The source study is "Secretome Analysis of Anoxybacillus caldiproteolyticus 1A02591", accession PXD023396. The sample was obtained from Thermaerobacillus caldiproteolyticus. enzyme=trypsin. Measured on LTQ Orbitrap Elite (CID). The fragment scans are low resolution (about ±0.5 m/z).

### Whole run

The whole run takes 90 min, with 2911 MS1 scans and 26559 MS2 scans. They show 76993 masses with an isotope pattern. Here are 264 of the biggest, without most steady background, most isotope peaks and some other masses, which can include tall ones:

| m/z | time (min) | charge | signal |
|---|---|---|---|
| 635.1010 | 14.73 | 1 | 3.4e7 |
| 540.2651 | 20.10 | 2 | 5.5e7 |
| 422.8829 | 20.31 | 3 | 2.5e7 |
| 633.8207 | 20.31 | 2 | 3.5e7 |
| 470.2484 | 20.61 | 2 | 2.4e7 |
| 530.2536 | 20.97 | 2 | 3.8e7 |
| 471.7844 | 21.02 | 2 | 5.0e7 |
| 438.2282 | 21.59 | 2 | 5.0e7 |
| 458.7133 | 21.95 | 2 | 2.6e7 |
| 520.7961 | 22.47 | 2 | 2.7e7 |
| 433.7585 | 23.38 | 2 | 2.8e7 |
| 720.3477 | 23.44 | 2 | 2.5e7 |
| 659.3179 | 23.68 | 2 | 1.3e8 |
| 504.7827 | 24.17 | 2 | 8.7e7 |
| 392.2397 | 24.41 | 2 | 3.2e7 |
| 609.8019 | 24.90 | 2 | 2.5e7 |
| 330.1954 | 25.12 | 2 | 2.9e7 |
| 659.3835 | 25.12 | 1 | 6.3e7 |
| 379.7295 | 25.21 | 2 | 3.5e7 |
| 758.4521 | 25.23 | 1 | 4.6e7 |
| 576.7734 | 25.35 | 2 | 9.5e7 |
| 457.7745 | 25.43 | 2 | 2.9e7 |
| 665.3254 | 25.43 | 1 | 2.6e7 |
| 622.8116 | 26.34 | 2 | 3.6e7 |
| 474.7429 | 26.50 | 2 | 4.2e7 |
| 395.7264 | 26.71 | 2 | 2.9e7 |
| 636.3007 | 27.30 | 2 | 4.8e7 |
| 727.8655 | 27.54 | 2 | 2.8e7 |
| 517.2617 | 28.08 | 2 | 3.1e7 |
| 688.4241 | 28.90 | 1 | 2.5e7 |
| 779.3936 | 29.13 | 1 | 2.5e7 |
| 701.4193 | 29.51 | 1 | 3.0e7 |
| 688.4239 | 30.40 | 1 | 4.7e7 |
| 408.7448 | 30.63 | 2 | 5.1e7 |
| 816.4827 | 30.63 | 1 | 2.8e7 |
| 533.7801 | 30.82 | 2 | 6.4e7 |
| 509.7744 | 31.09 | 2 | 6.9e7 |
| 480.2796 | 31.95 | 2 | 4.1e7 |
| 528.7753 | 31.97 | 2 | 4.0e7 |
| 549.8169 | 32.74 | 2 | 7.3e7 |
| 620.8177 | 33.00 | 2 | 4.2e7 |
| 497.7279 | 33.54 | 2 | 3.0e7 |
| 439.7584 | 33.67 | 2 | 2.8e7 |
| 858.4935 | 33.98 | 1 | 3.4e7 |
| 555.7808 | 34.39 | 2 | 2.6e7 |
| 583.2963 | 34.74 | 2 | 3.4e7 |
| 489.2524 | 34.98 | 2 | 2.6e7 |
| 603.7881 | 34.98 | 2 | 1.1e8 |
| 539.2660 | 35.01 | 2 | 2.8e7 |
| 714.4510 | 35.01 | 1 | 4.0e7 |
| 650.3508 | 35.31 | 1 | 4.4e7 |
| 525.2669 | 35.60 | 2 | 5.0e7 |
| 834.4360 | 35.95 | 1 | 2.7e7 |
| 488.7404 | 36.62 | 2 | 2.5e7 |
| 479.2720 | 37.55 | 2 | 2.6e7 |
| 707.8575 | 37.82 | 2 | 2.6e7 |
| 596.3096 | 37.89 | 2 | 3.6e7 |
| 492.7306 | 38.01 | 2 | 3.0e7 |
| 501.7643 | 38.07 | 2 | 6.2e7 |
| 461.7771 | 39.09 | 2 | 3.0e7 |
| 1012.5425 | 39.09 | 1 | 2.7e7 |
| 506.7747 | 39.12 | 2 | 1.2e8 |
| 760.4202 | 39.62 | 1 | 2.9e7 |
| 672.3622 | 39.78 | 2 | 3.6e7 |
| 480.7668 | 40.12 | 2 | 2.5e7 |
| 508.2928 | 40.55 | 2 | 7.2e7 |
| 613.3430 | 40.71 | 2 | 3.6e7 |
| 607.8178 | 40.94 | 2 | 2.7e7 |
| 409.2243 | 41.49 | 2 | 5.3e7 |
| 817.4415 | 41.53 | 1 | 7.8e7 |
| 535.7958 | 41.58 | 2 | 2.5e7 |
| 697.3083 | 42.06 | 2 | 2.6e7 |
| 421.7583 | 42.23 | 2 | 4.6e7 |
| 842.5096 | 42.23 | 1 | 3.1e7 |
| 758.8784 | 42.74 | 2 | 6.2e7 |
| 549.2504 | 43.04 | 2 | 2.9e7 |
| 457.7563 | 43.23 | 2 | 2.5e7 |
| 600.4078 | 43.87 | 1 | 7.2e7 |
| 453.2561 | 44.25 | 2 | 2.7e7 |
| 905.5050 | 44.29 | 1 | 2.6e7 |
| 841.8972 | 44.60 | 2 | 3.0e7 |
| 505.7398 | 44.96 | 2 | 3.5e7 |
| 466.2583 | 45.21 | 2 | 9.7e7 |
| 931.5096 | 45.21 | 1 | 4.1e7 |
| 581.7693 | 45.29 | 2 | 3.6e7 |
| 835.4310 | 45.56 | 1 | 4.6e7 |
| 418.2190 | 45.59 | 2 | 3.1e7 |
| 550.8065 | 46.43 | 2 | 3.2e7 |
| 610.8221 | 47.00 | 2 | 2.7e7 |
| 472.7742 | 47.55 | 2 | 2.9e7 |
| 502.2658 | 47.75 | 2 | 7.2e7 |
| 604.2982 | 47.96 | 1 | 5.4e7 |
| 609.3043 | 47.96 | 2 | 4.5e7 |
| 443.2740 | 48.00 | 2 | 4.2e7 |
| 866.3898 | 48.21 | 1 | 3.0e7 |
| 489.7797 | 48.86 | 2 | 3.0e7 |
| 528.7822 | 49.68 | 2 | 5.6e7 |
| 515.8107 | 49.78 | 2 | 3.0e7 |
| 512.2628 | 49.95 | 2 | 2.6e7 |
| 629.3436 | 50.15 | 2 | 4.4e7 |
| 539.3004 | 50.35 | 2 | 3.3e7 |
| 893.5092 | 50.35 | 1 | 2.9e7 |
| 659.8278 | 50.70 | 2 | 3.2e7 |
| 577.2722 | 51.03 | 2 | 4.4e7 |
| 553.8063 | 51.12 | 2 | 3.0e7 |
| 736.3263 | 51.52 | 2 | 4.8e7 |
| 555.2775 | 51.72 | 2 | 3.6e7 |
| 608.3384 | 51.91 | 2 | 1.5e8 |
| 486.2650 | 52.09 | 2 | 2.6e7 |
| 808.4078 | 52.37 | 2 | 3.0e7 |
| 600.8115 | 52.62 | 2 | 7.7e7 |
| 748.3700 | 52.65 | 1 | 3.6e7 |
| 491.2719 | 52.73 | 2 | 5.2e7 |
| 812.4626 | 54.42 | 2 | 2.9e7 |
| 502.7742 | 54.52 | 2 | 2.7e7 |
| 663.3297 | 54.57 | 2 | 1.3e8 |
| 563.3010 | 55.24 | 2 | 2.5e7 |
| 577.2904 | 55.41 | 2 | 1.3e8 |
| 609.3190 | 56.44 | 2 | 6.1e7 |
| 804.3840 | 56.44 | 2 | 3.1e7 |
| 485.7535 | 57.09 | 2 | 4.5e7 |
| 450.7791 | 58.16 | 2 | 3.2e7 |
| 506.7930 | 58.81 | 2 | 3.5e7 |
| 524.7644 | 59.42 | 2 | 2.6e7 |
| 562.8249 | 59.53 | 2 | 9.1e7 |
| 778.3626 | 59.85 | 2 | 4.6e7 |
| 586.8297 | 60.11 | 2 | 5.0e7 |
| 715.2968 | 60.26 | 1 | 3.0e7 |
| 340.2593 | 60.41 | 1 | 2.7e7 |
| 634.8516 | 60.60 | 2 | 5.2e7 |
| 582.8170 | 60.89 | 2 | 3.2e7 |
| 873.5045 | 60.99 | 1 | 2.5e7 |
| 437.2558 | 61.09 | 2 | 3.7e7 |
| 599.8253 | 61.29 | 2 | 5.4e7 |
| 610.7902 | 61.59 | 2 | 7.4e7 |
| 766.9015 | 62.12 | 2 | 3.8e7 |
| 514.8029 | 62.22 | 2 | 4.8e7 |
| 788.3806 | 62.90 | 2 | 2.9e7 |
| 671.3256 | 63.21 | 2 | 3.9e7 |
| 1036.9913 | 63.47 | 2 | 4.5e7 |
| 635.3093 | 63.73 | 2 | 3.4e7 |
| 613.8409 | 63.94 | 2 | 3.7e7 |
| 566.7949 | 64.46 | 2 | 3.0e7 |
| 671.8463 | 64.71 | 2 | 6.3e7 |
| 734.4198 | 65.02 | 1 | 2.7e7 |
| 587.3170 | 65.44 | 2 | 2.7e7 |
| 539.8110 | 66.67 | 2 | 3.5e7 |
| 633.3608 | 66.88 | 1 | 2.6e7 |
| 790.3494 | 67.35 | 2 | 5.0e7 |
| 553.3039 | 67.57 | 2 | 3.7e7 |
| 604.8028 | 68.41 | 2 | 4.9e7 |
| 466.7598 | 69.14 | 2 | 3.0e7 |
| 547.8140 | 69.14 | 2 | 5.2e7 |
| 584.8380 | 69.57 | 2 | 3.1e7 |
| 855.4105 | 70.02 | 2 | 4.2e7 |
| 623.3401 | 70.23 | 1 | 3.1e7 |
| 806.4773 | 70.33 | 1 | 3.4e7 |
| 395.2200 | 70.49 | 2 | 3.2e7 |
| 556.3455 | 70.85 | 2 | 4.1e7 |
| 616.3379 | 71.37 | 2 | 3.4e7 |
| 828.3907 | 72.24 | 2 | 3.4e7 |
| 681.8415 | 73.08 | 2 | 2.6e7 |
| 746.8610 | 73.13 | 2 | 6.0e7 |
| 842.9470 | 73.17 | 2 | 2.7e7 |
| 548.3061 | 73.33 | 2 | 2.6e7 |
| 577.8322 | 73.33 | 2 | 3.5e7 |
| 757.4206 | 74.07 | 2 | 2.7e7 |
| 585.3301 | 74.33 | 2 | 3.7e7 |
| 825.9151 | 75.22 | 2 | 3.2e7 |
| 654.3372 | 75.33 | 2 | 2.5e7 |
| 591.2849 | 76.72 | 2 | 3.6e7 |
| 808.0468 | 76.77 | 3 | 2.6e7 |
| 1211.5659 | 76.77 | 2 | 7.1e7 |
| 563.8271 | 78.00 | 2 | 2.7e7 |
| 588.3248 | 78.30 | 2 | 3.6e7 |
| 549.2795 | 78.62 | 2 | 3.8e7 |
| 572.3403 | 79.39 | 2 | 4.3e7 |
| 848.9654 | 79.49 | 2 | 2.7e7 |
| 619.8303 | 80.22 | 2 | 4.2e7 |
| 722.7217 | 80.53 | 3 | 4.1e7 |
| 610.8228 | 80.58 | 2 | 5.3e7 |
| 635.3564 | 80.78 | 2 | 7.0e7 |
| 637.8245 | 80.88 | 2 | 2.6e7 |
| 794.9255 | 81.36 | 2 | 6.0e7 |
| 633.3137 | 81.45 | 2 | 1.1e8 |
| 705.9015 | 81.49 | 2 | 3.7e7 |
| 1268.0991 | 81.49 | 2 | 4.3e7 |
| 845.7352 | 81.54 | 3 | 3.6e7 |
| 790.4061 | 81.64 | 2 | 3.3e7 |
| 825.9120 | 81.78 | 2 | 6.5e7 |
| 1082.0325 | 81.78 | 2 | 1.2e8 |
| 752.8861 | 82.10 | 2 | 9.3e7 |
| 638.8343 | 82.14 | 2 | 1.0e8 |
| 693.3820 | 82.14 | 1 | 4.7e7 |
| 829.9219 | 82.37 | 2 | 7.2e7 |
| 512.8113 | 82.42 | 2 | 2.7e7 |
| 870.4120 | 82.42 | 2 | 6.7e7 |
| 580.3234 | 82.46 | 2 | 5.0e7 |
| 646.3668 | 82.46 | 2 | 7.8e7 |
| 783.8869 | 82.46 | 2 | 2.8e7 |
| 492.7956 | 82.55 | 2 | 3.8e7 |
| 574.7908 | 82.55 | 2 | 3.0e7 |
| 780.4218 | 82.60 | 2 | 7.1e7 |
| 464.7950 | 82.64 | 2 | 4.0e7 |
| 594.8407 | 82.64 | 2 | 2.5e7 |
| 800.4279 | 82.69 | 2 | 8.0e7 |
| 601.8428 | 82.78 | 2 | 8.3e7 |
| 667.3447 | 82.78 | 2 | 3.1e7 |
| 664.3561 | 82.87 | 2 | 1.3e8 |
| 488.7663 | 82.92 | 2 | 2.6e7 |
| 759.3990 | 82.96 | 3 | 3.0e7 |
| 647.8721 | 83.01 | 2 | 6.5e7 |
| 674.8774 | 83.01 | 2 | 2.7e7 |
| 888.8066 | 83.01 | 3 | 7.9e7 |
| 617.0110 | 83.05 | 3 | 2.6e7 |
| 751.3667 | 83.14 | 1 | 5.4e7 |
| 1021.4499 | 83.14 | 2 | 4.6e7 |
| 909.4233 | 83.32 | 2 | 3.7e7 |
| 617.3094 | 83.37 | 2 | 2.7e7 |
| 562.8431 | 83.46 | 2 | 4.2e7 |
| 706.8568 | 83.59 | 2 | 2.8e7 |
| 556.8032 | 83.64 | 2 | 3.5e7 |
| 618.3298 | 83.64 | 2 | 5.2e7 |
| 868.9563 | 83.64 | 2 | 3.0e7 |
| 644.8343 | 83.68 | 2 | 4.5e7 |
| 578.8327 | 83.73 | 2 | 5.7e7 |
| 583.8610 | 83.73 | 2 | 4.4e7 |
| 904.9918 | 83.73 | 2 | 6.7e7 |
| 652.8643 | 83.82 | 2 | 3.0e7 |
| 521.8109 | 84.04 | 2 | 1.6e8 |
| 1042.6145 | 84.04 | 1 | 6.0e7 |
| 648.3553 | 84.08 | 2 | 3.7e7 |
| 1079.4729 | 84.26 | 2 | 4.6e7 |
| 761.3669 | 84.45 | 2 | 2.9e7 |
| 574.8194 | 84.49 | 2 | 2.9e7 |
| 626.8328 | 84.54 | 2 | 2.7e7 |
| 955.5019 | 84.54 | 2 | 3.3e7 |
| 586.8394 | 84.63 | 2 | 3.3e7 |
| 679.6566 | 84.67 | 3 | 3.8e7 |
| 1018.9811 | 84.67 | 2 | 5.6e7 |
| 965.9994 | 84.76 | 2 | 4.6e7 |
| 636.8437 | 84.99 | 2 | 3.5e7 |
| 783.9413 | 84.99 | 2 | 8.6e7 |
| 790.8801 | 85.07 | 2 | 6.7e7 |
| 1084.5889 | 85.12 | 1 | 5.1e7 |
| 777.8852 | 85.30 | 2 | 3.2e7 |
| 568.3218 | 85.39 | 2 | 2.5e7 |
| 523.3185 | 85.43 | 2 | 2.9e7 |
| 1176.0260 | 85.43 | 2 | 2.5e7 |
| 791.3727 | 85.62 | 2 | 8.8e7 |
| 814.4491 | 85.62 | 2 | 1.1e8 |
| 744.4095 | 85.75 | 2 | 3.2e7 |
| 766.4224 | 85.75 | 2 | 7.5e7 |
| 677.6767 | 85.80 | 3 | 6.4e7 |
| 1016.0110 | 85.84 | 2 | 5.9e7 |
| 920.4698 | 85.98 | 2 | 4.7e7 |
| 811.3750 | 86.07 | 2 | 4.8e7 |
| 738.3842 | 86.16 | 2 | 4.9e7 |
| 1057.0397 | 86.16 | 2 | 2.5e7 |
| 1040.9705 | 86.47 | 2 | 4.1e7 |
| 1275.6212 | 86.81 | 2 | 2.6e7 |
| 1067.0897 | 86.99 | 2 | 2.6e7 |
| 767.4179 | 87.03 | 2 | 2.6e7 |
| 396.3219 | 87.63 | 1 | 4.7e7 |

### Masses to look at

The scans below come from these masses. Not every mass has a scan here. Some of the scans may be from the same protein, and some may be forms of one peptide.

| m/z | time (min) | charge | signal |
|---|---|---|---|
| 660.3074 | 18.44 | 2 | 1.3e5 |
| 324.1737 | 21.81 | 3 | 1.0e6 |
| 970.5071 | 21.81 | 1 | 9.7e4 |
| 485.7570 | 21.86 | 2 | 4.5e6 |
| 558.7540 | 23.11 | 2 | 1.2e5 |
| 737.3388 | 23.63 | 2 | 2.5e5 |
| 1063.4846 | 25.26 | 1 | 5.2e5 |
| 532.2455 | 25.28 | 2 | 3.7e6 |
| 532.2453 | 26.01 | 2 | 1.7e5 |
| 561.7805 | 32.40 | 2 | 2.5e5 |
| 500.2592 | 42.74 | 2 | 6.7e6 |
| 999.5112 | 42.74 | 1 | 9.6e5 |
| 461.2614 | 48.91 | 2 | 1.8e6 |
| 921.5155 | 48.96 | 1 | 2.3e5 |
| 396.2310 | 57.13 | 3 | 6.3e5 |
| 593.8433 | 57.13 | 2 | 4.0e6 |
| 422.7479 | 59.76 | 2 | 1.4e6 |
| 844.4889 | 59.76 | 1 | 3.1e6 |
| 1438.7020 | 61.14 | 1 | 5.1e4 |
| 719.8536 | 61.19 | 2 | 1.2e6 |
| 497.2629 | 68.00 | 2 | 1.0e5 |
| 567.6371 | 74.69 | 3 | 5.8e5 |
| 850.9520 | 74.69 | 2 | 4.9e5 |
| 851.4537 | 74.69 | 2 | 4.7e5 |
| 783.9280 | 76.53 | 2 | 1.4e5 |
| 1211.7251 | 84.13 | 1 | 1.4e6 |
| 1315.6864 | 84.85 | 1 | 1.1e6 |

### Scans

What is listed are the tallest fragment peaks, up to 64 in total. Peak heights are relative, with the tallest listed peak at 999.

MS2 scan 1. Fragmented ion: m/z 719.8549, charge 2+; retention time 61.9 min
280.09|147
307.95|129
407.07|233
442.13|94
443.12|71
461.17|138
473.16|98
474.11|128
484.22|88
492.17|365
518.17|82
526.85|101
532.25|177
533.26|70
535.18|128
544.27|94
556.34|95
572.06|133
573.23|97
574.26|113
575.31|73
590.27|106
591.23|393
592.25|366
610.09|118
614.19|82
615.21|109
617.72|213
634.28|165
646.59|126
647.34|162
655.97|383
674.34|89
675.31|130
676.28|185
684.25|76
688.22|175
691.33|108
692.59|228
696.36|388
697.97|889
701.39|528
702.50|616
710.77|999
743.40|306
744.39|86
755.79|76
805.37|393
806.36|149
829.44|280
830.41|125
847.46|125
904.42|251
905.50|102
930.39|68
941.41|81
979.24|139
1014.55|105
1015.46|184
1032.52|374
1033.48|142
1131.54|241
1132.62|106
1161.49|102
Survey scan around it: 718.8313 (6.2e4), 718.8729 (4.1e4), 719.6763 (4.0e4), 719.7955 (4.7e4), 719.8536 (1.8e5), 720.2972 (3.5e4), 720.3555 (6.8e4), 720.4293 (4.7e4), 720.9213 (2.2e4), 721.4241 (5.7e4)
Candidates, best first: {"C(cam)FVQVNVSGEATK": "very high"}
Source protein: Pyridoxal phosphate homeostasis protein (HNR31_000840, A0A7V9Z4V3, Thermaerobacillus caldiproteolyticus)
Assigned peaks: a2 at 280.09 | b2 at 307.95 | b3 at 407.07 | b4-NH3 at 518.17 | b4 at 535.18 | y6-H2O at 574.26 | y6 at 592.25 | b5 at 634.28 | y7-NH3 at 674.34 | y7 at 691.33 | p-H2O++ at 710.77 | y8 at 805.37 | y8 13C at 806.36 | b7-H2O at 829.44 | b7-H2O 13C at 830.41 | b7 at 847.46 | y9 at 904.42 | y9 13C at 905.50 | y10-NH3 at 1015.46 | y10 at 1032.52 | y10 13C at 1033.48 | y11 at 1131.54 | y11 13C at 1132.62

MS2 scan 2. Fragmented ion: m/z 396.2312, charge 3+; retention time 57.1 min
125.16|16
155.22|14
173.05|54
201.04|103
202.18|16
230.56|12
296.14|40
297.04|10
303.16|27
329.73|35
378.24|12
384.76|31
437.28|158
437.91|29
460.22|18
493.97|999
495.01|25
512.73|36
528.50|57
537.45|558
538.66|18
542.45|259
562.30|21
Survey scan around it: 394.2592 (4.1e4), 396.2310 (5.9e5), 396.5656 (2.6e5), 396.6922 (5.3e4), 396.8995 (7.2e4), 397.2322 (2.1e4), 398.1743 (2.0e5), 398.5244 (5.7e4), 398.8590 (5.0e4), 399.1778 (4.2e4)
Candidates, best first: {"LSLAQEIEKR": "very high"}
Source protein: Pyridoxal phosphate homeostasis protein (HNR31_000840, A0A7V9Z4V3, Thermaerobacillus caldiproteolyticus)
Assigned peaks: a2 at 173.05 | b2 at 201.04 | b3-H2O at 296.14 | y2 at 303.16 | y7++ at 437.28 | y8++ at 493.97 | y9++ at 537.45

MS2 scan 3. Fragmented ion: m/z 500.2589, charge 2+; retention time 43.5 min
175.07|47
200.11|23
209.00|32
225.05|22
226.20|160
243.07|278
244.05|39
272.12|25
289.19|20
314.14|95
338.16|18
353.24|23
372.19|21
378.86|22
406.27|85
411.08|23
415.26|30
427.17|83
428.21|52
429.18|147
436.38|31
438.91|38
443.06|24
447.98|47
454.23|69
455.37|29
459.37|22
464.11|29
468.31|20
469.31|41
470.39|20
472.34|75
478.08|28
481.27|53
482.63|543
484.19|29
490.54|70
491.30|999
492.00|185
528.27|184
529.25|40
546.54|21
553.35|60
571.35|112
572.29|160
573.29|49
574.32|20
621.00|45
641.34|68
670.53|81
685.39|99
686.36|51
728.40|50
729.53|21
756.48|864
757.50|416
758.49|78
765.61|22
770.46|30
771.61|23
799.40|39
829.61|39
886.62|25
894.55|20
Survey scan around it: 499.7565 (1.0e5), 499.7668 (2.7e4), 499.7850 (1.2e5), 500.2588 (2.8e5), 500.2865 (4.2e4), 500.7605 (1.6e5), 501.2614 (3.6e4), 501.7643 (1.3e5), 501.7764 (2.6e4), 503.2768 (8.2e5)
Candidates, best first: {"LGTSLVGHES": "very high"}
Source protein: Pyridoxal phosphate homeostasis protein (HNR31_000840, A0A7V9Z4V3, Thermaerobacillus caldiproteolyticus)
Assigned peaks: b3 at 272.12 | y3 at 372.19 | y8-H2O++ at 406.27 | y8++ at 415.26 | y4 at 429.18 | b5-H2O at 454.23 | b5-H2O 13C at 455.37 | b5 at 472.34 | p-H2O++ at 491.30 | y5 at 528.27 | y5 13C at 529.25 | b6-H2O at 553.35 | b6 at 571.35 | y6 at 641.34 | y7 at 728.40 | y7 13C at 729.53 | b9 at 894.55

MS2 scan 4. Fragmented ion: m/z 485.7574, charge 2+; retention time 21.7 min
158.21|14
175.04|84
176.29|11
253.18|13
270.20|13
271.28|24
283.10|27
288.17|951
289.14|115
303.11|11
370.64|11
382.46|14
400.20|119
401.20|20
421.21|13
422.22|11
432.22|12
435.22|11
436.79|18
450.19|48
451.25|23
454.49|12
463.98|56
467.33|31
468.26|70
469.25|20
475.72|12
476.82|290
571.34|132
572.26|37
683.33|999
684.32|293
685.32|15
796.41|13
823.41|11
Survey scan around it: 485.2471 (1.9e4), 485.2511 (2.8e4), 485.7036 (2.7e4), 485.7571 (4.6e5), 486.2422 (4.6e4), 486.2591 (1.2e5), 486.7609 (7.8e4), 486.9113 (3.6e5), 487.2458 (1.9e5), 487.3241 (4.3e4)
Candidates, best first: {"AGRDPADIR": "very high"}
Source protein: Pyridoxal phosphate homeostasis protein (HNR31_000840, A0A7V9Z4V3, Thermaerobacillus caldiproteolyticus)
Assigned peaks: y1 at 175.04 | y2-NH3 at 271.28 | y2 at 288.17 | b4 at 400.20 | b4 13C at 401.20 | y8++ at 450.19 | p-H2O++ at 476.82 | y5 at 571.34 | y5 13C at 572.26 | b7 at 683.33 | b7 13C at 684.32 | b8 at 796.41

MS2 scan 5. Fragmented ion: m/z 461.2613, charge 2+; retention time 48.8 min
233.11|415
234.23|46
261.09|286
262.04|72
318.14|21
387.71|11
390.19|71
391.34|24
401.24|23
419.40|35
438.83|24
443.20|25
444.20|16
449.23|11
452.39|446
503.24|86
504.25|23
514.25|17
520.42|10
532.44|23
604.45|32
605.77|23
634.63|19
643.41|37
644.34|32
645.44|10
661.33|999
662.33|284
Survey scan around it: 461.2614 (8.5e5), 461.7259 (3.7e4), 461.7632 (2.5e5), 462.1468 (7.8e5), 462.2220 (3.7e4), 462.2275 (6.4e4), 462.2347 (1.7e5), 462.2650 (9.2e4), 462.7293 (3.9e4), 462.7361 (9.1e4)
Candidates, best first: {"FIGTLQSR": "very high"}
Source protein: Pyridoxal phosphate homeostasis protein (HNR31_000840, A0A7V9Z4V3, Thermaerobacillus caldiproteolyticus)
Assigned peaks: a2 at 233.11 | b2 at 261.09 | b3 at 318.14 | y3 at 390.19 | y3 13C at 391.34 | b4-H2O at 401.24 | p-H2O++ at 452.39 | y4 at 503.24 | b5-H2O at 514.25 | y5 at 604.45 | y6 at 661.33 | y6 13C at 662.33

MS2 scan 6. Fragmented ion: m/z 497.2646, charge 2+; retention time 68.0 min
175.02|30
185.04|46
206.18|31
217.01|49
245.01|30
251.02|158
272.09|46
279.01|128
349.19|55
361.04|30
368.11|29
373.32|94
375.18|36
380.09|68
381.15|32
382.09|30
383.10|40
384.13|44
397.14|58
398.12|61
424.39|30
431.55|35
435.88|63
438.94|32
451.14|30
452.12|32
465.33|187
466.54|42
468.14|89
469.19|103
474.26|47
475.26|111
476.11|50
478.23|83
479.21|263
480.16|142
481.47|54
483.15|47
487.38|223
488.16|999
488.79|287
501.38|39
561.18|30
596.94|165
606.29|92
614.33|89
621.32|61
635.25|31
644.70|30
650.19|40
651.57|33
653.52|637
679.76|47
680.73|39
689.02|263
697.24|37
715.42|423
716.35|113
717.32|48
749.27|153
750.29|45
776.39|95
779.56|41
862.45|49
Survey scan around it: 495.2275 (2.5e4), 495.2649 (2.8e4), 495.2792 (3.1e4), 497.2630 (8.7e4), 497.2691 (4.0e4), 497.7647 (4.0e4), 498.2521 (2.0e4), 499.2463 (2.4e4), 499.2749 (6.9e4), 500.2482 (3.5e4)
Candidates, best first: {"MFTIQTPR": "very high"}
Source protein: DUF1795 domain-containing protein (HNR31_001470, A0A7V9Z639, Thermaerobacillus caldiproteolyticus)
Assigned peaks: y1 at 175.02 | a2 at 251.02 | y2 at 272.09 | b2 at 279.01 | y3 at 373.32 | b3 at 380.09 | b4-H2O at 475.26 | p-H2O++ at 488.16 | y5 at 614.33 | b5 at 621.32 | y6 at 715.42 | y6 13C at 716.35 | y7 at 862.45

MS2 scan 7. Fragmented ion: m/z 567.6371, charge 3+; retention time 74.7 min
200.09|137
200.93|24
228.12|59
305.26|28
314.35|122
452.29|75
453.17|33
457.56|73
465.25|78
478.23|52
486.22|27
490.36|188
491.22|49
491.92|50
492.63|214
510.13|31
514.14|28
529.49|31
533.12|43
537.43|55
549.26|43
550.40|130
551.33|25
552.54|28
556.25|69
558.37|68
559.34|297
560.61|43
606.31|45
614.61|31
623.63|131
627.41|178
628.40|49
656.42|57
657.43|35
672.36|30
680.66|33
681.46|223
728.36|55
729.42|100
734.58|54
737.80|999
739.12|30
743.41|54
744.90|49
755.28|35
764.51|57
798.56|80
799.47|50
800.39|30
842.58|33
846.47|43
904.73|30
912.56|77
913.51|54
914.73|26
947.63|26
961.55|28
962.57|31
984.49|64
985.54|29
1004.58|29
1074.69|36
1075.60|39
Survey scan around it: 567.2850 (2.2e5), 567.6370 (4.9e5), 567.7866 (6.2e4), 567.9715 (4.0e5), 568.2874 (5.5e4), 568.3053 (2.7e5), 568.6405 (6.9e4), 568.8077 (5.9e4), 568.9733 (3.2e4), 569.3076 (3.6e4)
Candidates, best first: {"NIIDKVDYIHSLDR": "very high"}
Source protein: Pyridoxal phosphate homeostasis protein (HNR31_000840, A0A7V9Z4V3, Thermaerobacillus caldiproteolyticus)
Assigned peaks: a2 at 200.09 | b2 at 228.12 | y5++ at 314.35 | y7++ at 452.29 | y4 at 490.36 | y4 13C at 491.22 | y9-H2O++ at 550.40 | y9++ at 559.34 | y10++ at 623.63 | y5 at 627.41 | y5 13C at 628.40 | y12++ at 737.80 | b7 at 798.56 | b7 13C at 799.47 | b8 at 961.55 | b9 at 1074.69

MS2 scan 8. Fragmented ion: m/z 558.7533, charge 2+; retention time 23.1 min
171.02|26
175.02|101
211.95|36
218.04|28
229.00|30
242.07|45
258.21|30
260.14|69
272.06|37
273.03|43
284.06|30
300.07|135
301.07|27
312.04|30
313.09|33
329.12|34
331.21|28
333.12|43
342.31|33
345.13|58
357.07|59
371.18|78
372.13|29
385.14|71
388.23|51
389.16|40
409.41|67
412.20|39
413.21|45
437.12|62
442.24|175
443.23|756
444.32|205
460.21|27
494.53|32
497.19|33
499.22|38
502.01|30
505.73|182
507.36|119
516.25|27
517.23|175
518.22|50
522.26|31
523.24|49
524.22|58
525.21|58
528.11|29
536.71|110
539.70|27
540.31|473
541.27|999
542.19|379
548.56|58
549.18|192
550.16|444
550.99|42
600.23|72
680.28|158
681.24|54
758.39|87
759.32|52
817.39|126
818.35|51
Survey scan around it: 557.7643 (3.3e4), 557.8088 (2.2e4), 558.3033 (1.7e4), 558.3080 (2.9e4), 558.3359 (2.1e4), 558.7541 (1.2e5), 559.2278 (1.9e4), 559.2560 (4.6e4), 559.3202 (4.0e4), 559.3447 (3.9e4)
Candidates, best first: {"NNAHYPNMR": "very high"}
Source protein: DUF1795 domain-containing protein (HNR31_001470, A0A7V9Z639, Thermaerobacillus caldiproteolyticus)
Assigned peaks: y1 at 175.02 | b2-NH3 at 211.95 | b2 at 229.00 | a3 at 272.06 | b3 at 300.07 | b4 at 437.12 | y4-H2O at 499.22 | y4 at 517.23 | y4 13C at 518.22 | b5 at 600.23 | y5 at 680.28 | y5 13C at 681.24 | y6 at 817.39 | y6 13C at 818.35

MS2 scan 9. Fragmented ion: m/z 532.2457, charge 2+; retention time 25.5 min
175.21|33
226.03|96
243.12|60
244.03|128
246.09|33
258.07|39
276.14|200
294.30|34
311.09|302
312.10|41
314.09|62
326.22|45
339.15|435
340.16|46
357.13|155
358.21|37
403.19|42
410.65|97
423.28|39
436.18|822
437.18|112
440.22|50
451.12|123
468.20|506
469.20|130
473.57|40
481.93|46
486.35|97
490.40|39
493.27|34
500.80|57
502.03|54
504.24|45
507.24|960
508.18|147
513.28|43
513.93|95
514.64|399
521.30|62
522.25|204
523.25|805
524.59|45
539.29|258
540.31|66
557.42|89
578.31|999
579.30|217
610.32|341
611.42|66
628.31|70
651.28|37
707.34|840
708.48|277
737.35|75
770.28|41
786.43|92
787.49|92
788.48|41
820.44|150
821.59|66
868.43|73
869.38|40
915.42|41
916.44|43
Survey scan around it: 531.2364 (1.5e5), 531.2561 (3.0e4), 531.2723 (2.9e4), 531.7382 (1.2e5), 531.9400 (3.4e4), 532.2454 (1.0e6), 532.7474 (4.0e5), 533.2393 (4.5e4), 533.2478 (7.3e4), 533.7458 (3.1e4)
Candidates, best first: {"ENIEAAC(cam)TR": "very high"}
Source protein: Pyridoxal phosphate homeostasis protein (HNR31_000840, A0A7V9Z4V3, Thermaerobacillus caldiproteolyticus)
Assigned peaks: y1 at 175.21 | b2-H2O at 226.03 | b2 at 244.03 | y2-H2O at 258.07 | y2 at 276.14 | b3-H2O at 339.15 | b3 at 357.13 | b3 13C at 358.21 | y7++ at 410.65 | y3 at 436.18 | y3 13C at 437.18 | b4-H2O or y8++ at 468.20 | b4 at 486.35 | y4 at 507.24 | y4 13C at 508.18 | p-H2O++ at 523.25 | b5-H2O at 539.29 | y5 at 578.31 | y5 13C at 579.30 | b6-H2O at 610.32 | b6 at 628.31 | y6 at 707.34 | y6 13C at 708.48 | b7-H2O at 770.28 | y7 at 820.44 | y7 13C at 821.59 | y8-H2O at 916.44

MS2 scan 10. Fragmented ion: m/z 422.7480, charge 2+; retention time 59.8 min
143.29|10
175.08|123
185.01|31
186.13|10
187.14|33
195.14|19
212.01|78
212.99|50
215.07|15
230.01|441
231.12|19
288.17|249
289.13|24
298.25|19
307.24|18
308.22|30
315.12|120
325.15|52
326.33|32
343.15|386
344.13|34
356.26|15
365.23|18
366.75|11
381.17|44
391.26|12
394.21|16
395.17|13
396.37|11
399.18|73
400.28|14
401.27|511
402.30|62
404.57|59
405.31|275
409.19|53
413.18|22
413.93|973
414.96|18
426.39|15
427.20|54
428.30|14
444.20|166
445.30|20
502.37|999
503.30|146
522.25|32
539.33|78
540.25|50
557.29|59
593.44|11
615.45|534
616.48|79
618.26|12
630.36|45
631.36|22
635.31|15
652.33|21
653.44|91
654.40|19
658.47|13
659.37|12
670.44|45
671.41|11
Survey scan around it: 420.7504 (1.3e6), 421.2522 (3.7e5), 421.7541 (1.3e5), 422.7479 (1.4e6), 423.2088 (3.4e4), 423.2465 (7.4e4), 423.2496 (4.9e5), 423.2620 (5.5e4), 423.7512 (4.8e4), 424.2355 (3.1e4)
Candidates, best first: {"DNLTIIR": "very high"}
Source protein: Pyridoxal phosphate homeostasis protein (HNR31_000840, A0A7V9Z4V3, Thermaerobacillus caldiproteolyticus)
Assigned peaks: y1 at 175.08 | b2-H2O at 212.01 | b2 at 230.01 | y2 at 288.17 | y5++ at 308.22 | a3 at 315.12 | b3-H2O at 325.15 | b3 at 343.15 | y3 at 401.27 | y3 13C at 402.30 | p-H2O++ at 413.93 | b4-NH3 at 427.20 | b4-NH3 13C at 428.30 | b4 at 444.20 | b4 13C at 445.30 | y4 at 502.37 | y4 13C at 503.30 | b5-H2O at 539.33 | b5 at 557.29 | y5 at 615.45 | y5 13C at 616.48 | b6-H2O at 652.33 | b6-NH3 at 653.44 | b6-NH3 13C at 654.40 | b6 at 670.44 | b6 13C at 671.41

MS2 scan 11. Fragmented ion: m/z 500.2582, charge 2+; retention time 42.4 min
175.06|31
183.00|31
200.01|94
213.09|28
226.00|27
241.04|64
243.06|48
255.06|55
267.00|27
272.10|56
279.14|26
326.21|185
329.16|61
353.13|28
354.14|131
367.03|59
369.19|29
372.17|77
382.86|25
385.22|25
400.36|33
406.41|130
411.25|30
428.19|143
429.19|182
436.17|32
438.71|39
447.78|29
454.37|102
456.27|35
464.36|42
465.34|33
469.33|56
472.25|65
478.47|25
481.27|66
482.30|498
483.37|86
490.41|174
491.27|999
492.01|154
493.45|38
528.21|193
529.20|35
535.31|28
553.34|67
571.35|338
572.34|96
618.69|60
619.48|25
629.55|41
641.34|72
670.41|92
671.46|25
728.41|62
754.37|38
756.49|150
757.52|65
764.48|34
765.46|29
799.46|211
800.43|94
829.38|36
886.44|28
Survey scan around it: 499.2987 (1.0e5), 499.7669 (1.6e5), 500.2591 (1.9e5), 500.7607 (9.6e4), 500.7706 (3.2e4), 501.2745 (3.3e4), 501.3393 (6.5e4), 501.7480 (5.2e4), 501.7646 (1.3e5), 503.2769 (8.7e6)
The same precursor as scan 3. Shared peaks include that scan's b3, b5, b6, y3, y4, y5, y6 and y7.
Candidates, best first: {"LGTSLVGHES": "very high"}
Source protein: Pyridoxal phosphate homeostasis protein (HNR31_000840, A0A7V9Z4V3, Thermaerobacillus caldiproteolyticus)
Assigned peaks: b3 at 272.10 | y3-H2O at 354.14 | y3 at 372.17 | y8-H2O++ at 406.41 | y4-H2O at 411.25 | y4 at 429.19 | b5-H2O at 454.37 | b5 at 472.25 | p-H2O++ at 491.27 | y5 at 528.21 | y5 13C at 529.20 | b6-H2O at 553.34 | b6 at 571.35 | b6 13C at 572.34 | y6 at 641.34 | y7 at 728.41 | b8 at 765.46 | y8 at 829.38 | y9 at 886.44

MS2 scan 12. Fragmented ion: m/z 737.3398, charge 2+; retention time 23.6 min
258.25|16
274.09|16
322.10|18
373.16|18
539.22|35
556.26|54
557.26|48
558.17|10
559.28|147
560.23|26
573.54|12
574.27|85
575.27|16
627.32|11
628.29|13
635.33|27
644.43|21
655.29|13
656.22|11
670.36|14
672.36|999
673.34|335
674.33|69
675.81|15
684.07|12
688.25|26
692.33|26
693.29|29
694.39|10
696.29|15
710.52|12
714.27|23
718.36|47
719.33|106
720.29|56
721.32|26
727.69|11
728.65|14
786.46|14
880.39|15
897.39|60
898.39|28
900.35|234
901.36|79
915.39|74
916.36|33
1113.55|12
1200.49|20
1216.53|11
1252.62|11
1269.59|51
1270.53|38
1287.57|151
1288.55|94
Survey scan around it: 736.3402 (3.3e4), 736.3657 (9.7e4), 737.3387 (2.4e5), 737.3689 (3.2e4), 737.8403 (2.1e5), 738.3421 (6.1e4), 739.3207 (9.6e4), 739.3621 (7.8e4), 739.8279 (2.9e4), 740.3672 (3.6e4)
Candidates, best first: {"EKTTNPDEPTSSPA": "very high"}
Source protein: DUF1795 domain-containing protein (HNR31_001470, A0A7V9Z639, Thermaerobacillus caldiproteolyticus)
Assigned peaks: y3 at 274.09 | b5-H2O at 556.26 | y6 at 559.28 | y6 13C at 560.23 | b5 at 574.27 | b5 13C at 575.27 | b12++ at 644.43 | y7 at 688.25 | b8-H2O at 897.39 | y9 at 900.35 | y9 13C at 901.36 | b8 at 915.39 | b8 13C at 916.36 | b11 at 1200.49 | b12-H2O at 1269.59 | b12 at 1287.57 | b12 13C at 1288.55

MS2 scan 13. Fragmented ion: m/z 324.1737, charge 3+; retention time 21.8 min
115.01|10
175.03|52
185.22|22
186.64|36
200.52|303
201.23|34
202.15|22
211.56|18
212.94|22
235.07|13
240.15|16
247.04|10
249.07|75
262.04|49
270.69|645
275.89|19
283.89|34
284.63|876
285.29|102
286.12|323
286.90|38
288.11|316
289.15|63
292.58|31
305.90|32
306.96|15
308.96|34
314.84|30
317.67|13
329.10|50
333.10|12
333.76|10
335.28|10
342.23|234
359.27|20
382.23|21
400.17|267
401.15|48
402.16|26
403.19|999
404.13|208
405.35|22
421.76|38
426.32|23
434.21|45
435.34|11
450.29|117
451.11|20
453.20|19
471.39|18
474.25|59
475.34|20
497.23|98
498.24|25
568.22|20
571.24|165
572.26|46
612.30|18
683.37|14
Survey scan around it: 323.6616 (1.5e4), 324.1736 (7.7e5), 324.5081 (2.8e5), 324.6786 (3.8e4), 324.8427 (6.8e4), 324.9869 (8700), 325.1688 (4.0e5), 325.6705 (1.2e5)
Same neutral mass as scan 4, in a different charge state and at about the same time. Shared peaks include scan 4's b4, y1, y2, y5 and y8++.
Candidates, best first: {"AGRDPADIR": "very high"}
Source protein: Pyridoxal phosphate homeostasis protein (HNR31_000840, A0A7V9Z4V3, Thermaerobacillus caldiproteolyticus)
Assigned peaks: y1 at 175.03 | b4++ at 200.52 | b5++ at 249.07 | b6++ at 284.63 | y5++ at 286.12 | y2 at 288.11 | b7++ at 342.23 | b4 at 400.17 | b4 13C at 401.15 | y3 at 403.19 | y3 13C at 404.13 | y7++ at 421.76 | y8++ at 450.29 | y4 at 474.25 | y4 13C at 475.34 | b5 at 497.23 | b5 13C at 498.24 | b6 at 568.22 | y5 at 571.24 | y5 13C at 572.26

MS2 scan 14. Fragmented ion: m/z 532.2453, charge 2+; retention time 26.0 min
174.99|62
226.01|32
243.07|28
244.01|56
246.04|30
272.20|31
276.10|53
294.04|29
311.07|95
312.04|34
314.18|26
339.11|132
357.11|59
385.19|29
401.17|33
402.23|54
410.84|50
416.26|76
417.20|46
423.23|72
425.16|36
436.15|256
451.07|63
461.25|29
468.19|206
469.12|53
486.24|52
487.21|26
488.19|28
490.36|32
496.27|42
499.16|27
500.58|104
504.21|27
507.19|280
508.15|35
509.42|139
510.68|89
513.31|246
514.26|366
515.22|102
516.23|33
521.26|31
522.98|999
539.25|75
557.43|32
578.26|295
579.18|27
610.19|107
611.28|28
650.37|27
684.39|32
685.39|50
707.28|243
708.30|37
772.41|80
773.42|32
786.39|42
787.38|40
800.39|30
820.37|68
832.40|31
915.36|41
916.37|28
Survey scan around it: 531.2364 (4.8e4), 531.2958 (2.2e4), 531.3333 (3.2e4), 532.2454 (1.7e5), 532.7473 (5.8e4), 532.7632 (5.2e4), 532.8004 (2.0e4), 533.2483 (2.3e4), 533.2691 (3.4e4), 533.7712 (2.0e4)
The same precursor as scan 9. Shared peaks include that scan's b4, y1, y2, y3, y4, y5, y6 and y7.
Candidates, best first: {"ENIEAAC(cam)TR": "very high"}
Source protein: Pyridoxal phosphate homeostasis protein (HNR31_000840, A0A7V9Z4V3, Thermaerobacillus caldiproteolyticus)
Assigned peaks: y1 at 174.99 | b2-H2O at 226.01 | b2 at 244.01 | y2 at 276.10 | b3-H2O at 339.11 | b3 at 357.11 | y3 at 436.15 | b4-H2O at 468.19 | b4 at 486.24 | y4 at 507.19 | y4 13C at 508.15 | p-H2O++ at 522.98 | b5-H2O at 539.25 | y5 at 578.26 | y5 13C at 579.18 | b6-H2O at 610.19 | y6 at 707.28 | y6 13C at 708.30 | y7 at 820.37

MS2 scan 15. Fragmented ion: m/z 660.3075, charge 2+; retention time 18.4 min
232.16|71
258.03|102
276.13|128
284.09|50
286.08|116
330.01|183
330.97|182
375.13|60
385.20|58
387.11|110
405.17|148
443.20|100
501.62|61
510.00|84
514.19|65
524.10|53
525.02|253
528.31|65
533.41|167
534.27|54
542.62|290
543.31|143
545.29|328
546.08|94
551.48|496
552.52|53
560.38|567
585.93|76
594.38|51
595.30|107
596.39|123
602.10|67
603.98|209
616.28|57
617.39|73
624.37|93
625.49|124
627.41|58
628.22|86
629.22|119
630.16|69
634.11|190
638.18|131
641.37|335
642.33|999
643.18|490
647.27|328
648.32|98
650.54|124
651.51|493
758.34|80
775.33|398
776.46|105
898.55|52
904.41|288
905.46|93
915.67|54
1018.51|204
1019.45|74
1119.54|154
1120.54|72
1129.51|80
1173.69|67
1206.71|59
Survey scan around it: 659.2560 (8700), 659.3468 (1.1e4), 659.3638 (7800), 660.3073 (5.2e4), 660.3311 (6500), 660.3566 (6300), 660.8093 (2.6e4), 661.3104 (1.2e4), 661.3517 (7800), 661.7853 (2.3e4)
Candidates, best first: {"LSTNEQNQEEK": "very high"}
Source protein: DUF1795 domain-containing protein (HNR31_001470, A0A7V9Z639, Thermaerobacillus caldiproteolyticus)
Assigned peaks: y2 at 276.13 | b3-H2O at 284.09 | y3-H2O at 387.11 | y3 at 405.17 | y8++ at 510.00 | b5-NH3 at 528.31 | y4 at 533.41 | y4 13C at 534.27 | b5 at 545.29 | y9-H2O++ at 551.48 | y9++ at 560.38 | y10++ at 603.98 | y5-H2O at 629.22 | y5 at 647.27 | y5 13C at 648.32 | p-H2O++ at 651.51 | y6-NH3 at 758.34 | y6 at 775.33 | y6 13C at 776.46 | y7 at 904.41 | y7 13C at 905.46 | y8 at 1018.51 | y8 13C at 1019.45 | y9 at 1119.54 | y9 13C at 1120.54 | b10 at 1173.69

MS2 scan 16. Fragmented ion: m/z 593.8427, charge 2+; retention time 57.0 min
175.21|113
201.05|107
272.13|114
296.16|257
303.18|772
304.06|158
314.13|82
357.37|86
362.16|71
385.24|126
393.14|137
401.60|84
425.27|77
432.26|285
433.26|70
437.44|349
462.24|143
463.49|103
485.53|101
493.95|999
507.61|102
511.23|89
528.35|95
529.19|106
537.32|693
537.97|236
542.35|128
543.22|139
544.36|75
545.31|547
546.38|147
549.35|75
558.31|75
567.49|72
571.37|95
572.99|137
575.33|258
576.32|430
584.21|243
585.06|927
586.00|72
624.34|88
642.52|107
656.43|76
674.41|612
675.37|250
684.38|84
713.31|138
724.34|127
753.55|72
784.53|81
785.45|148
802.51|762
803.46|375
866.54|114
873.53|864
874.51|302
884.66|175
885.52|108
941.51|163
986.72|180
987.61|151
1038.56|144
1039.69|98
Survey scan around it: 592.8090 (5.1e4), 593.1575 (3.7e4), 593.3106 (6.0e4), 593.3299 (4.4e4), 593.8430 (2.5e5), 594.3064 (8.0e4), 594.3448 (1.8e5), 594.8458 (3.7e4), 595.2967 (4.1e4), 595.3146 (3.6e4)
Same neutral mass as scan 2, in a different charge state and at about the same time. The peaks in common include scan 2's b2, y2, y7++, y8++ and y9++.
Candidates, best first: {"LSLAQEIEKR": "very high"}
Source protein: Pyridoxal phosphate homeostasis protein (HNR31_000840, A0A7V9Z4V3, Thermaerobacillus caldiproteolyticus)
Assigned peaks: y1 at 175.21 | b2 at 201.05 | b3-H2O at 296.16 | y2 at 303.18 | b3 at 314.13 | a4 at 357.37 | b4 at 385.24 | y3 at 432.26 | y3 13C at 433.26 | y7++ at 437.44 | y8++ at 493.95 | y4-NH3 or y9-H2O++ at 528.35 | y9++ at 537.32 | y4 at 545.31 | y4 13C at 546.38 | p-H2O++ at 585.06 | b6-H2O at 624.34 | b6 at 642.52 | y5-H2O at 656.43 | y5 at 674.41 | y5 13C at 675.37 | y6-H2O at 784.53 | y6-NH3 at 785.45 | y6 at 802.51 | y6 13C at 803.46 | b8-H2O at 866.54 | y7 at 873.53 | y7 13C at 874.51 | b8 at 884.66 | b8 13C at 885.52 | y8 at 986.72

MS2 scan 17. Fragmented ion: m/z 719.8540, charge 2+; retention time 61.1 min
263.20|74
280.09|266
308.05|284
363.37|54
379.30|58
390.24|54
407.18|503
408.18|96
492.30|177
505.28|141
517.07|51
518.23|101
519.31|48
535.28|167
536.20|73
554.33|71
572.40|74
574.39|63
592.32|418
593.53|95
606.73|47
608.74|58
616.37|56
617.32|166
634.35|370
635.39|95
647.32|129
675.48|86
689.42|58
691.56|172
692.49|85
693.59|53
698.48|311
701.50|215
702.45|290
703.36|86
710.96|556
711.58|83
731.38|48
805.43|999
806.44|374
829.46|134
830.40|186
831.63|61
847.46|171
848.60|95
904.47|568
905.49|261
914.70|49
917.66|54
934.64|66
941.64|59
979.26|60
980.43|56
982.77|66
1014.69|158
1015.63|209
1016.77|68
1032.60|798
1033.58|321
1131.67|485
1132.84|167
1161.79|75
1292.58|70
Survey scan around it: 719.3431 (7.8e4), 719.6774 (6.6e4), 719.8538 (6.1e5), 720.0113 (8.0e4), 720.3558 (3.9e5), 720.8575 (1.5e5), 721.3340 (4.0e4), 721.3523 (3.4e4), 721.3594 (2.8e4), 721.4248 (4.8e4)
The same precursor as scan 1. Shared peaks include scan 1's b5, b7, y6, y7, y8, y9, y10 and y11.
Candidates, best first: {"C(cam)FVQVNVSGEATK": "very high"}
Source protein: Pyridoxal phosphate homeostasis protein (HNR31_000840, A0A7V9Z4V3, Thermaerobacillus caldiproteolyticus)
Assigned peaks: a2 at 280.09 | b2 at 308.05 | a3 at 379.30 | b3 at 407.18 | b3 13C at 408.18 | y5 at 505.28 | b4-NH3 at 518.23 | b4 at 535.28 | b4 13C at 536.20 | y6-H2O at 574.39 | y6 at 592.32 | b5-H2O at 616.37 | b5-NH3 at 617.32 | b5 at 634.35 | b5 13C at 635.39 | y7 at 691.56 | y7 13C at 692.49 | p-H2O++ at 710.96 | b6-NH3 at 731.38 | y8 at 805.43 | y8 13C at 806.44 | b7-H2O at 829.46 | b7-NH3 at 830.40 | b7 at 847.46 | b7 13C at 848.60 | y9 at 904.47 | y9 13C at 905.49 | b8 at 934.64 | y10-NH3 at 1015.63 | y10-NH3 13C at 1016.77 | y10 at 1032.60 | y10 13C at 1033.58 | y11 at 1131.67 | y11 13C at 1132.84 | b12 at 1292.58

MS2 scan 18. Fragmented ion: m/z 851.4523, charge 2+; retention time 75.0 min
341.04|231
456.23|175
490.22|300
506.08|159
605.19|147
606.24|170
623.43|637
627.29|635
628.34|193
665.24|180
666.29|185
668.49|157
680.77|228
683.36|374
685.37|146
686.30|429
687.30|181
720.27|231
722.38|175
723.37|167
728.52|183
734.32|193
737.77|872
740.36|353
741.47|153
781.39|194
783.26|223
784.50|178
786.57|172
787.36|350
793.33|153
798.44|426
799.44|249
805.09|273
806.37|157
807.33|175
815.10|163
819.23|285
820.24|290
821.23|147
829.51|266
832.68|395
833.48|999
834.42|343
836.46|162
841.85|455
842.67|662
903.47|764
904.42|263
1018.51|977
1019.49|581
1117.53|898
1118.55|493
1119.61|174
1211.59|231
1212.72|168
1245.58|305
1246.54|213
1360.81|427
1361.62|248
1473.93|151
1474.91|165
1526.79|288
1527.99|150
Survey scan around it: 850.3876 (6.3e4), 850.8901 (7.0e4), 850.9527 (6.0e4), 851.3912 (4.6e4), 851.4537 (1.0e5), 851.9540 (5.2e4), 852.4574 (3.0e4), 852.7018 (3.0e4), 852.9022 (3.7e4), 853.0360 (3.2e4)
Candidates, best first: {"NIIDKVDYIHSLDR at M+1": "very high"}
Source protein: Pyridoxal phosphate homeostasis protein (HNR31_000840, A0A7V9Z4V3, Thermaerobacillus caldiproteolyticus)
Assigned peaks: b4 at 456.23 | y4 at 490.22 | y10++ at 623.43 | y5 at 627.29 | y5 13C at 628.34 | b6-NH3 at 666.29 | y11++ at 680.77 | b6 at 683.36 | y6-H2O at 722.38 | y12-H2O++ at 728.52 | y12++ at 737.77 | y6 at 740.36 | y6 13C at 741.47 | b7-NH3 at 781.39 | b7 at 798.44 | b7 13C at 799.44 | p-H2O++ at 841.85 | y7 at 903.47 | y7 13C at 904.42 | y8 at 1018.51 | y8 13C at 1019.49 | y9 at 1117.53 | y9 13C at 1118.55 | b10 at 1211.59 | b10 13C at 1212.72 | y10 at 1245.58 | y10 13C at 1246.54 | y11 at 1360.81 | y11 13C at 1361.62 | b13 at 1526.79

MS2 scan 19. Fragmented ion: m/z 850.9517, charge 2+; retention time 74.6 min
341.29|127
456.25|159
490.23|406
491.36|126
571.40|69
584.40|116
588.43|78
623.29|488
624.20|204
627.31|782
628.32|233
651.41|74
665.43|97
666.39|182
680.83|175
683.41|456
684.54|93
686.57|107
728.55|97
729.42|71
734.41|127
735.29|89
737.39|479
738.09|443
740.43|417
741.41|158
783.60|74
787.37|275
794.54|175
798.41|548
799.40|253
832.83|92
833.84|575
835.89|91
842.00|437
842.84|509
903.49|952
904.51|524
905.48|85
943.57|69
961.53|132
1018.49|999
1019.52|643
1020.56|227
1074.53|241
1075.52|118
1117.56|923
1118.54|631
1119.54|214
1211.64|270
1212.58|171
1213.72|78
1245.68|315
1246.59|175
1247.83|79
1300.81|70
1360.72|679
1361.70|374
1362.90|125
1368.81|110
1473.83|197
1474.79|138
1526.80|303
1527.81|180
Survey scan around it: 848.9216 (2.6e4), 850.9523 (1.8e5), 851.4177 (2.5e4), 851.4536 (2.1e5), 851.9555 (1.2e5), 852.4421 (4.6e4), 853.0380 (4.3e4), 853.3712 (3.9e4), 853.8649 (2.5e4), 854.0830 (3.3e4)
The same neutral mass as scan 7, in a different charge state and at about the same time. Shared peaks include that scan's b7, b8, b9, y4, y5, y10++ and y12++.
Candidates, best first: {"NIIDKVDYIHSLDR": "very high"}
Source protein: Pyridoxal phosphate homeostasis protein (HNR31_000840, A0A7V9Z4V3, Thermaerobacillus caldiproteolyticus)
Assigned peaks: b3 at 341.29 | b4 at 456.25 | y4 at 490.23 | y4 13C at 491.36 | b5 at 584.40 | y10++ at 623.29 | y5 at 627.31 | y5 13C at 628.32 | b6-H2O at 665.43 | b6-NH3 at 666.39 | y11++ at 680.83 | b6 at 683.41 | b6 13C at 684.54 | y12-H2O++ at 728.55 | y12++ at 737.39 | y6 at 740.43 | y6 13C at 741.41 | b7 at 798.41 | b7 13C at 799.40 | p-H2O++ at 842.00 | y7 at 903.49 | y7 13C at 904.51 | b8-H2O at 943.57 | b8 at 961.53 | y8 at 1018.49 | y8 13C at 1019.52 | b9 at 1074.53 | b9 13C at 1075.52 | y9 at 1117.56 | y9 13C at 1118.54 | b10 at 1211.64 | b10 13C at 1212.58 | y10 at 1245.68 | y10 13C at 1246.59 | y11 at 1360.72 | y11 13C at 1361.70 | y12 at 1473.83 | y12 13C at 1474.79 | b13 at 1526.80 | b13 13C at 1527.81

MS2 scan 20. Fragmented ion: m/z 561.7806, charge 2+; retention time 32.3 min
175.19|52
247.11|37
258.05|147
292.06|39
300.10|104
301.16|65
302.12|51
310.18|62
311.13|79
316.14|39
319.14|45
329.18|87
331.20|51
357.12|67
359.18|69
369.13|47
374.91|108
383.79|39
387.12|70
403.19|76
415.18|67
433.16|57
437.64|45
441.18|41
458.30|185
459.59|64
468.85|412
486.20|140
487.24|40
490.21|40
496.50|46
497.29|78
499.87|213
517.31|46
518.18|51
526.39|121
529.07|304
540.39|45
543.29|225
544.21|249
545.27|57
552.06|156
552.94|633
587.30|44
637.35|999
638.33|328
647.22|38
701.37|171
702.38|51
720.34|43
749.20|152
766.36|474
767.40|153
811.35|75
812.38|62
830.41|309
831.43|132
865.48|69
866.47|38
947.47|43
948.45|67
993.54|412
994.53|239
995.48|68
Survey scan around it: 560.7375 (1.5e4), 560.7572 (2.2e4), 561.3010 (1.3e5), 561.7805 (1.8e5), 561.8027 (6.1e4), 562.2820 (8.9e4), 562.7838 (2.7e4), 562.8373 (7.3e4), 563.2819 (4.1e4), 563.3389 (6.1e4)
Candidates, best first: {"ADAVEPHLDR": "very high"}
Source protein: DUF1795 domain-containing protein (HNR31_001470, A0A7V9Z639, Thermaerobacillus caldiproteolyticus)
Assigned peaks: y1 at 175.19 | b3 at 258.05 | a4 at 329.18 | b4 at 357.12 | y6-H2O++ at 374.91 | y6++ at 383.79 | y3 at 403.19 | a5 at 458.30 | y8++ at 468.85 | b5 at 486.20 | b5 13C at 487.24 | y9++ at 526.39 | y4 at 540.39 | p-H2O++ at 552.94 | y5 at 637.35 | y5 13C at 638.33 | b7 at 720.34 | y6-NH3 at 749.20 | y6 at 766.36 | y6 13C at 767.40 | y7 at 865.48 | y7 13C at 866.47 | b9 at 948.45

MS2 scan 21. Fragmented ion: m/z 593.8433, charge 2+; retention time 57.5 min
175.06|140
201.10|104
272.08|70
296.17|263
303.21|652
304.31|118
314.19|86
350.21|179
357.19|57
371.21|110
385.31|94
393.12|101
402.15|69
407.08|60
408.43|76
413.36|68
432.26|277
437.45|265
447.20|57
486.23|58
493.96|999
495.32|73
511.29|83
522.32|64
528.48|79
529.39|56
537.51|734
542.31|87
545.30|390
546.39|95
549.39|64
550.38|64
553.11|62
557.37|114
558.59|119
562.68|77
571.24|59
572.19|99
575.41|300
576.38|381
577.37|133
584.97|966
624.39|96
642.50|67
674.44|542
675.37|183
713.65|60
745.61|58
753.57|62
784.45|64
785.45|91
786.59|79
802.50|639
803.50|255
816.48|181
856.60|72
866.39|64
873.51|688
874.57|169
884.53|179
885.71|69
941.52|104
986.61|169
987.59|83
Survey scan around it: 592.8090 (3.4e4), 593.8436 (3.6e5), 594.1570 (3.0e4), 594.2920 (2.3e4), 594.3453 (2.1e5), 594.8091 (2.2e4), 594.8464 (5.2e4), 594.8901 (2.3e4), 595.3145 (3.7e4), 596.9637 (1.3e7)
Same neutral mass as scan 2, in a different charge state and at about the same time. Recurring here: scan 2's b2, y2, y7++, y8++ and y9++.
Candidates, best first: {"LSLAQEIEKR": "very high"}
Source protein: Pyridoxal phosphate homeostasis protein (HNR31_000840, A0A7V9Z4V3, Thermaerobacillus caldiproteolyticus)
Assigned peaks: y1 at 175.06 | b2 at 201.10 | b3-H2O at 296.17 | y2 at 303.21 | b3 at 314.19 | a4 at 357.19 | b4 at 385.31 | y3 at 432.26 | y7++ at 437.45 | y8++ at 493.96 | b5-H2O at 495.32 | y9++ at 537.51 | y4 at 545.30 | y4 13C at 546.39 | p-H2O++ at 584.97 | b6-H2O at 624.39 | b6 at 642.50 | y5 at 674.44 | y5 13C at 675.37 | y6-H2O at 784.45 | y6-NH3 at 785.45 | y6 at 802.50 | y6 13C at 803.50 | b8-H2O at 866.39 | y7 at 873.51 | y7 13C at 874.57 | b8 at 884.53 | b8 13C at 885.71 | y8 at 986.61 | y8 13C at 987.59

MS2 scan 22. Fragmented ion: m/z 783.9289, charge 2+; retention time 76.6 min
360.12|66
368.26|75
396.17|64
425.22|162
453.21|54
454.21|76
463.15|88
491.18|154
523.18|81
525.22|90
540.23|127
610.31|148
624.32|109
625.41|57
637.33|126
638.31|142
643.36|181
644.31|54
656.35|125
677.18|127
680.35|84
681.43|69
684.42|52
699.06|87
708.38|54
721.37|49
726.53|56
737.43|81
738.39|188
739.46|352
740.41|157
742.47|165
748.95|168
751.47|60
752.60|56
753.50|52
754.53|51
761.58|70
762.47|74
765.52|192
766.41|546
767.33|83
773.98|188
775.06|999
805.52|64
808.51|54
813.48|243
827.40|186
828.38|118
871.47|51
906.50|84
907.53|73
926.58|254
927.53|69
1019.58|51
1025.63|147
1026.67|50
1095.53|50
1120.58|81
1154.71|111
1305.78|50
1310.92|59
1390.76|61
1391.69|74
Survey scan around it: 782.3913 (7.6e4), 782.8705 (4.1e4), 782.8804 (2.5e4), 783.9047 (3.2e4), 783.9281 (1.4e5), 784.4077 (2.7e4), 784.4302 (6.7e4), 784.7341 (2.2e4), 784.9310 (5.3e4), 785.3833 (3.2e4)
Candidates, best first: {"QQGVEVLAVNVGEPK": "very high"}
Source protein: Peroxiredoxin (HNR31_000042, A0A7V9Z3F6, Thermaerobacillus caldiproteolyticus)
Assigned peaks: b4-NH3 at 396.17 | b5-NH3 at 525.22 | b6-NH3 at 624.32 | y6 at 643.36 | y6 13C at 644.31 | a7 at 726.53 | b7-NH3 at 737.43 | y7 at 742.47 | p-H2O++ at 775.06 | b8-NH3 at 808.51 | y8 at 813.48 | b9-H2O at 906.50 | y9 at 926.58 | y9 13C at 927.53 | y10 at 1025.63 | y10 13C at 1026.67 | b11-NH3 at 1120.58 | y11 at 1154.71 | b13-H2O at 1305.78

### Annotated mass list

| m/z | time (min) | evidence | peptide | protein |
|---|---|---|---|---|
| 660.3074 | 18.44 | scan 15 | LSTNEQNQEEK | DUF1795 domain-containing protein (A0A7V9Z639) |
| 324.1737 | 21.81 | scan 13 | AGRDPADIR | Pyridoxal phosphate homeostasis protein (A0A7V9Z4V3) |
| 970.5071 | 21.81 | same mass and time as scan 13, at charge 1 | AGRDPADIR | Pyridoxal phosphate homeostasis protein (A0A7V9Z4V3) |
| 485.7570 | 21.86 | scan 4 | AGRDPADIR | Pyridoxal phosphate homeostasis protein (A0A7V9Z4V3) |
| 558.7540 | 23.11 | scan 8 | NNAHYPNMR | DUF1795 domain-containing protein (A0A7V9Z639) |
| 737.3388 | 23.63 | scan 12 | EKTTNPDEPTSSPA | DUF1795 domain-containing protein (A0A7V9Z639) |
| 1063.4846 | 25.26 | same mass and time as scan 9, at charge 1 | ENIEAAC(cam)TR | Pyridoxal phosphate homeostasis protein (A0A7V9Z4V3) |
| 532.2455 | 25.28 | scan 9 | ENIEAAC(cam)TR | Pyridoxal phosphate homeostasis protein (A0A7V9Z4V3) |
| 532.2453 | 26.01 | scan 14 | ENIEAAC(cam)TR | Pyridoxal phosphate homeostasis protein (A0A7V9Z4V3) |
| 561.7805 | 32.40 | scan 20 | ADAVEPHLDR | DUF1795 domain-containing protein (A0A7V9Z639) |
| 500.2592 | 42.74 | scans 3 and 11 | LGTSLVGHES | Pyridoxal phosphate homeostasis protein (A0A7V9Z4V3) |
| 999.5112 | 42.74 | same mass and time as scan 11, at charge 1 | LGTSLVGHES | Pyridoxal phosphate homeostasis protein (A0A7V9Z4V3) |
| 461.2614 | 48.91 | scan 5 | FIGTLQSR | Pyridoxal phosphate homeostasis protein (A0A7V9Z4V3) |
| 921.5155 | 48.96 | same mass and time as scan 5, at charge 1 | FIGTLQSR | Pyridoxal phosphate homeostasis protein (A0A7V9Z4V3) |
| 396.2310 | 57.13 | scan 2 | LSLAQEIEKR | Pyridoxal phosphate homeostasis protein (A0A7V9Z4V3) |
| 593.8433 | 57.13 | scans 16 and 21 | LSLAQEIEKR | Pyridoxal phosphate homeostasis protein (A0A7V9Z4V3) |
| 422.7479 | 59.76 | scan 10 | DNLTIIR | Pyridoxal phosphate homeostasis protein (A0A7V9Z4V3) |
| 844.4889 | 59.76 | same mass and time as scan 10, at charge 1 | DNLTIIR | Pyridoxal phosphate homeostasis protein (A0A7V9Z4V3) |
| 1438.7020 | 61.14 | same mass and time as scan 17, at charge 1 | C(cam)FVQVNVSGEATK | Pyridoxal phosphate homeostasis protein (A0A7V9Z4V3) |
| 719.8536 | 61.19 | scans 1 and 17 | C(cam)FVQVNVSGEATK | Pyridoxal phosphate homeostasis protein (A0A7V9Z4V3) |
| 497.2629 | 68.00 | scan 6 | MFTIQTPR | DUF1795 domain-containing protein (A0A7V9Z639) |
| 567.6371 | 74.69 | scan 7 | NIIDKVDYIHSLDR | Pyridoxal phosphate homeostasis protein (A0A7V9Z4V3) |
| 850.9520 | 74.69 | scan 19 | NIIDKVDYIHSLDR | Pyridoxal phosphate homeostasis protein (A0A7V9Z4V3) |
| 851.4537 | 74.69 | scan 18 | NIIDKVDYIHSLDR at M+1 | Pyridoxal phosphate homeostasis protein (A0A7V9Z4V3) |
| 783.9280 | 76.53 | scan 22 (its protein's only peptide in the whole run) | QQGVEVLAVNVGEPK | Peroxiredoxin (A0A7V9Z3F6) (rests on one peptide) |
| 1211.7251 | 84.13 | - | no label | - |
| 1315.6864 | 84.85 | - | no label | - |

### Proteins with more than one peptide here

- Scans 1, 2, 3, 4, 5, 7, 9, 10, 11, 13, 14, 16, 17, 18, 19 and 21: 8 peptides of Pyridoxal phosphate homeostasis protein (HNR31_000840, A0A7V9Z4V3, Thermaerobacillus caldiproteolyticus). These scans cover residues 5-29, 76-83, 87-110, 117-129 and 216-225 of its 225 residues.
- Scans 6, 8, 12, 15 and 20: 5 peptides of DUF1795 domain-containing protein (HNR31_001470, A0A7V9Z639, Thermaerobacillus caldiproteolyticus). These scans cover residues 47-57, 184-191, 216-229, 271-280 and 354-362 of its 388 residues.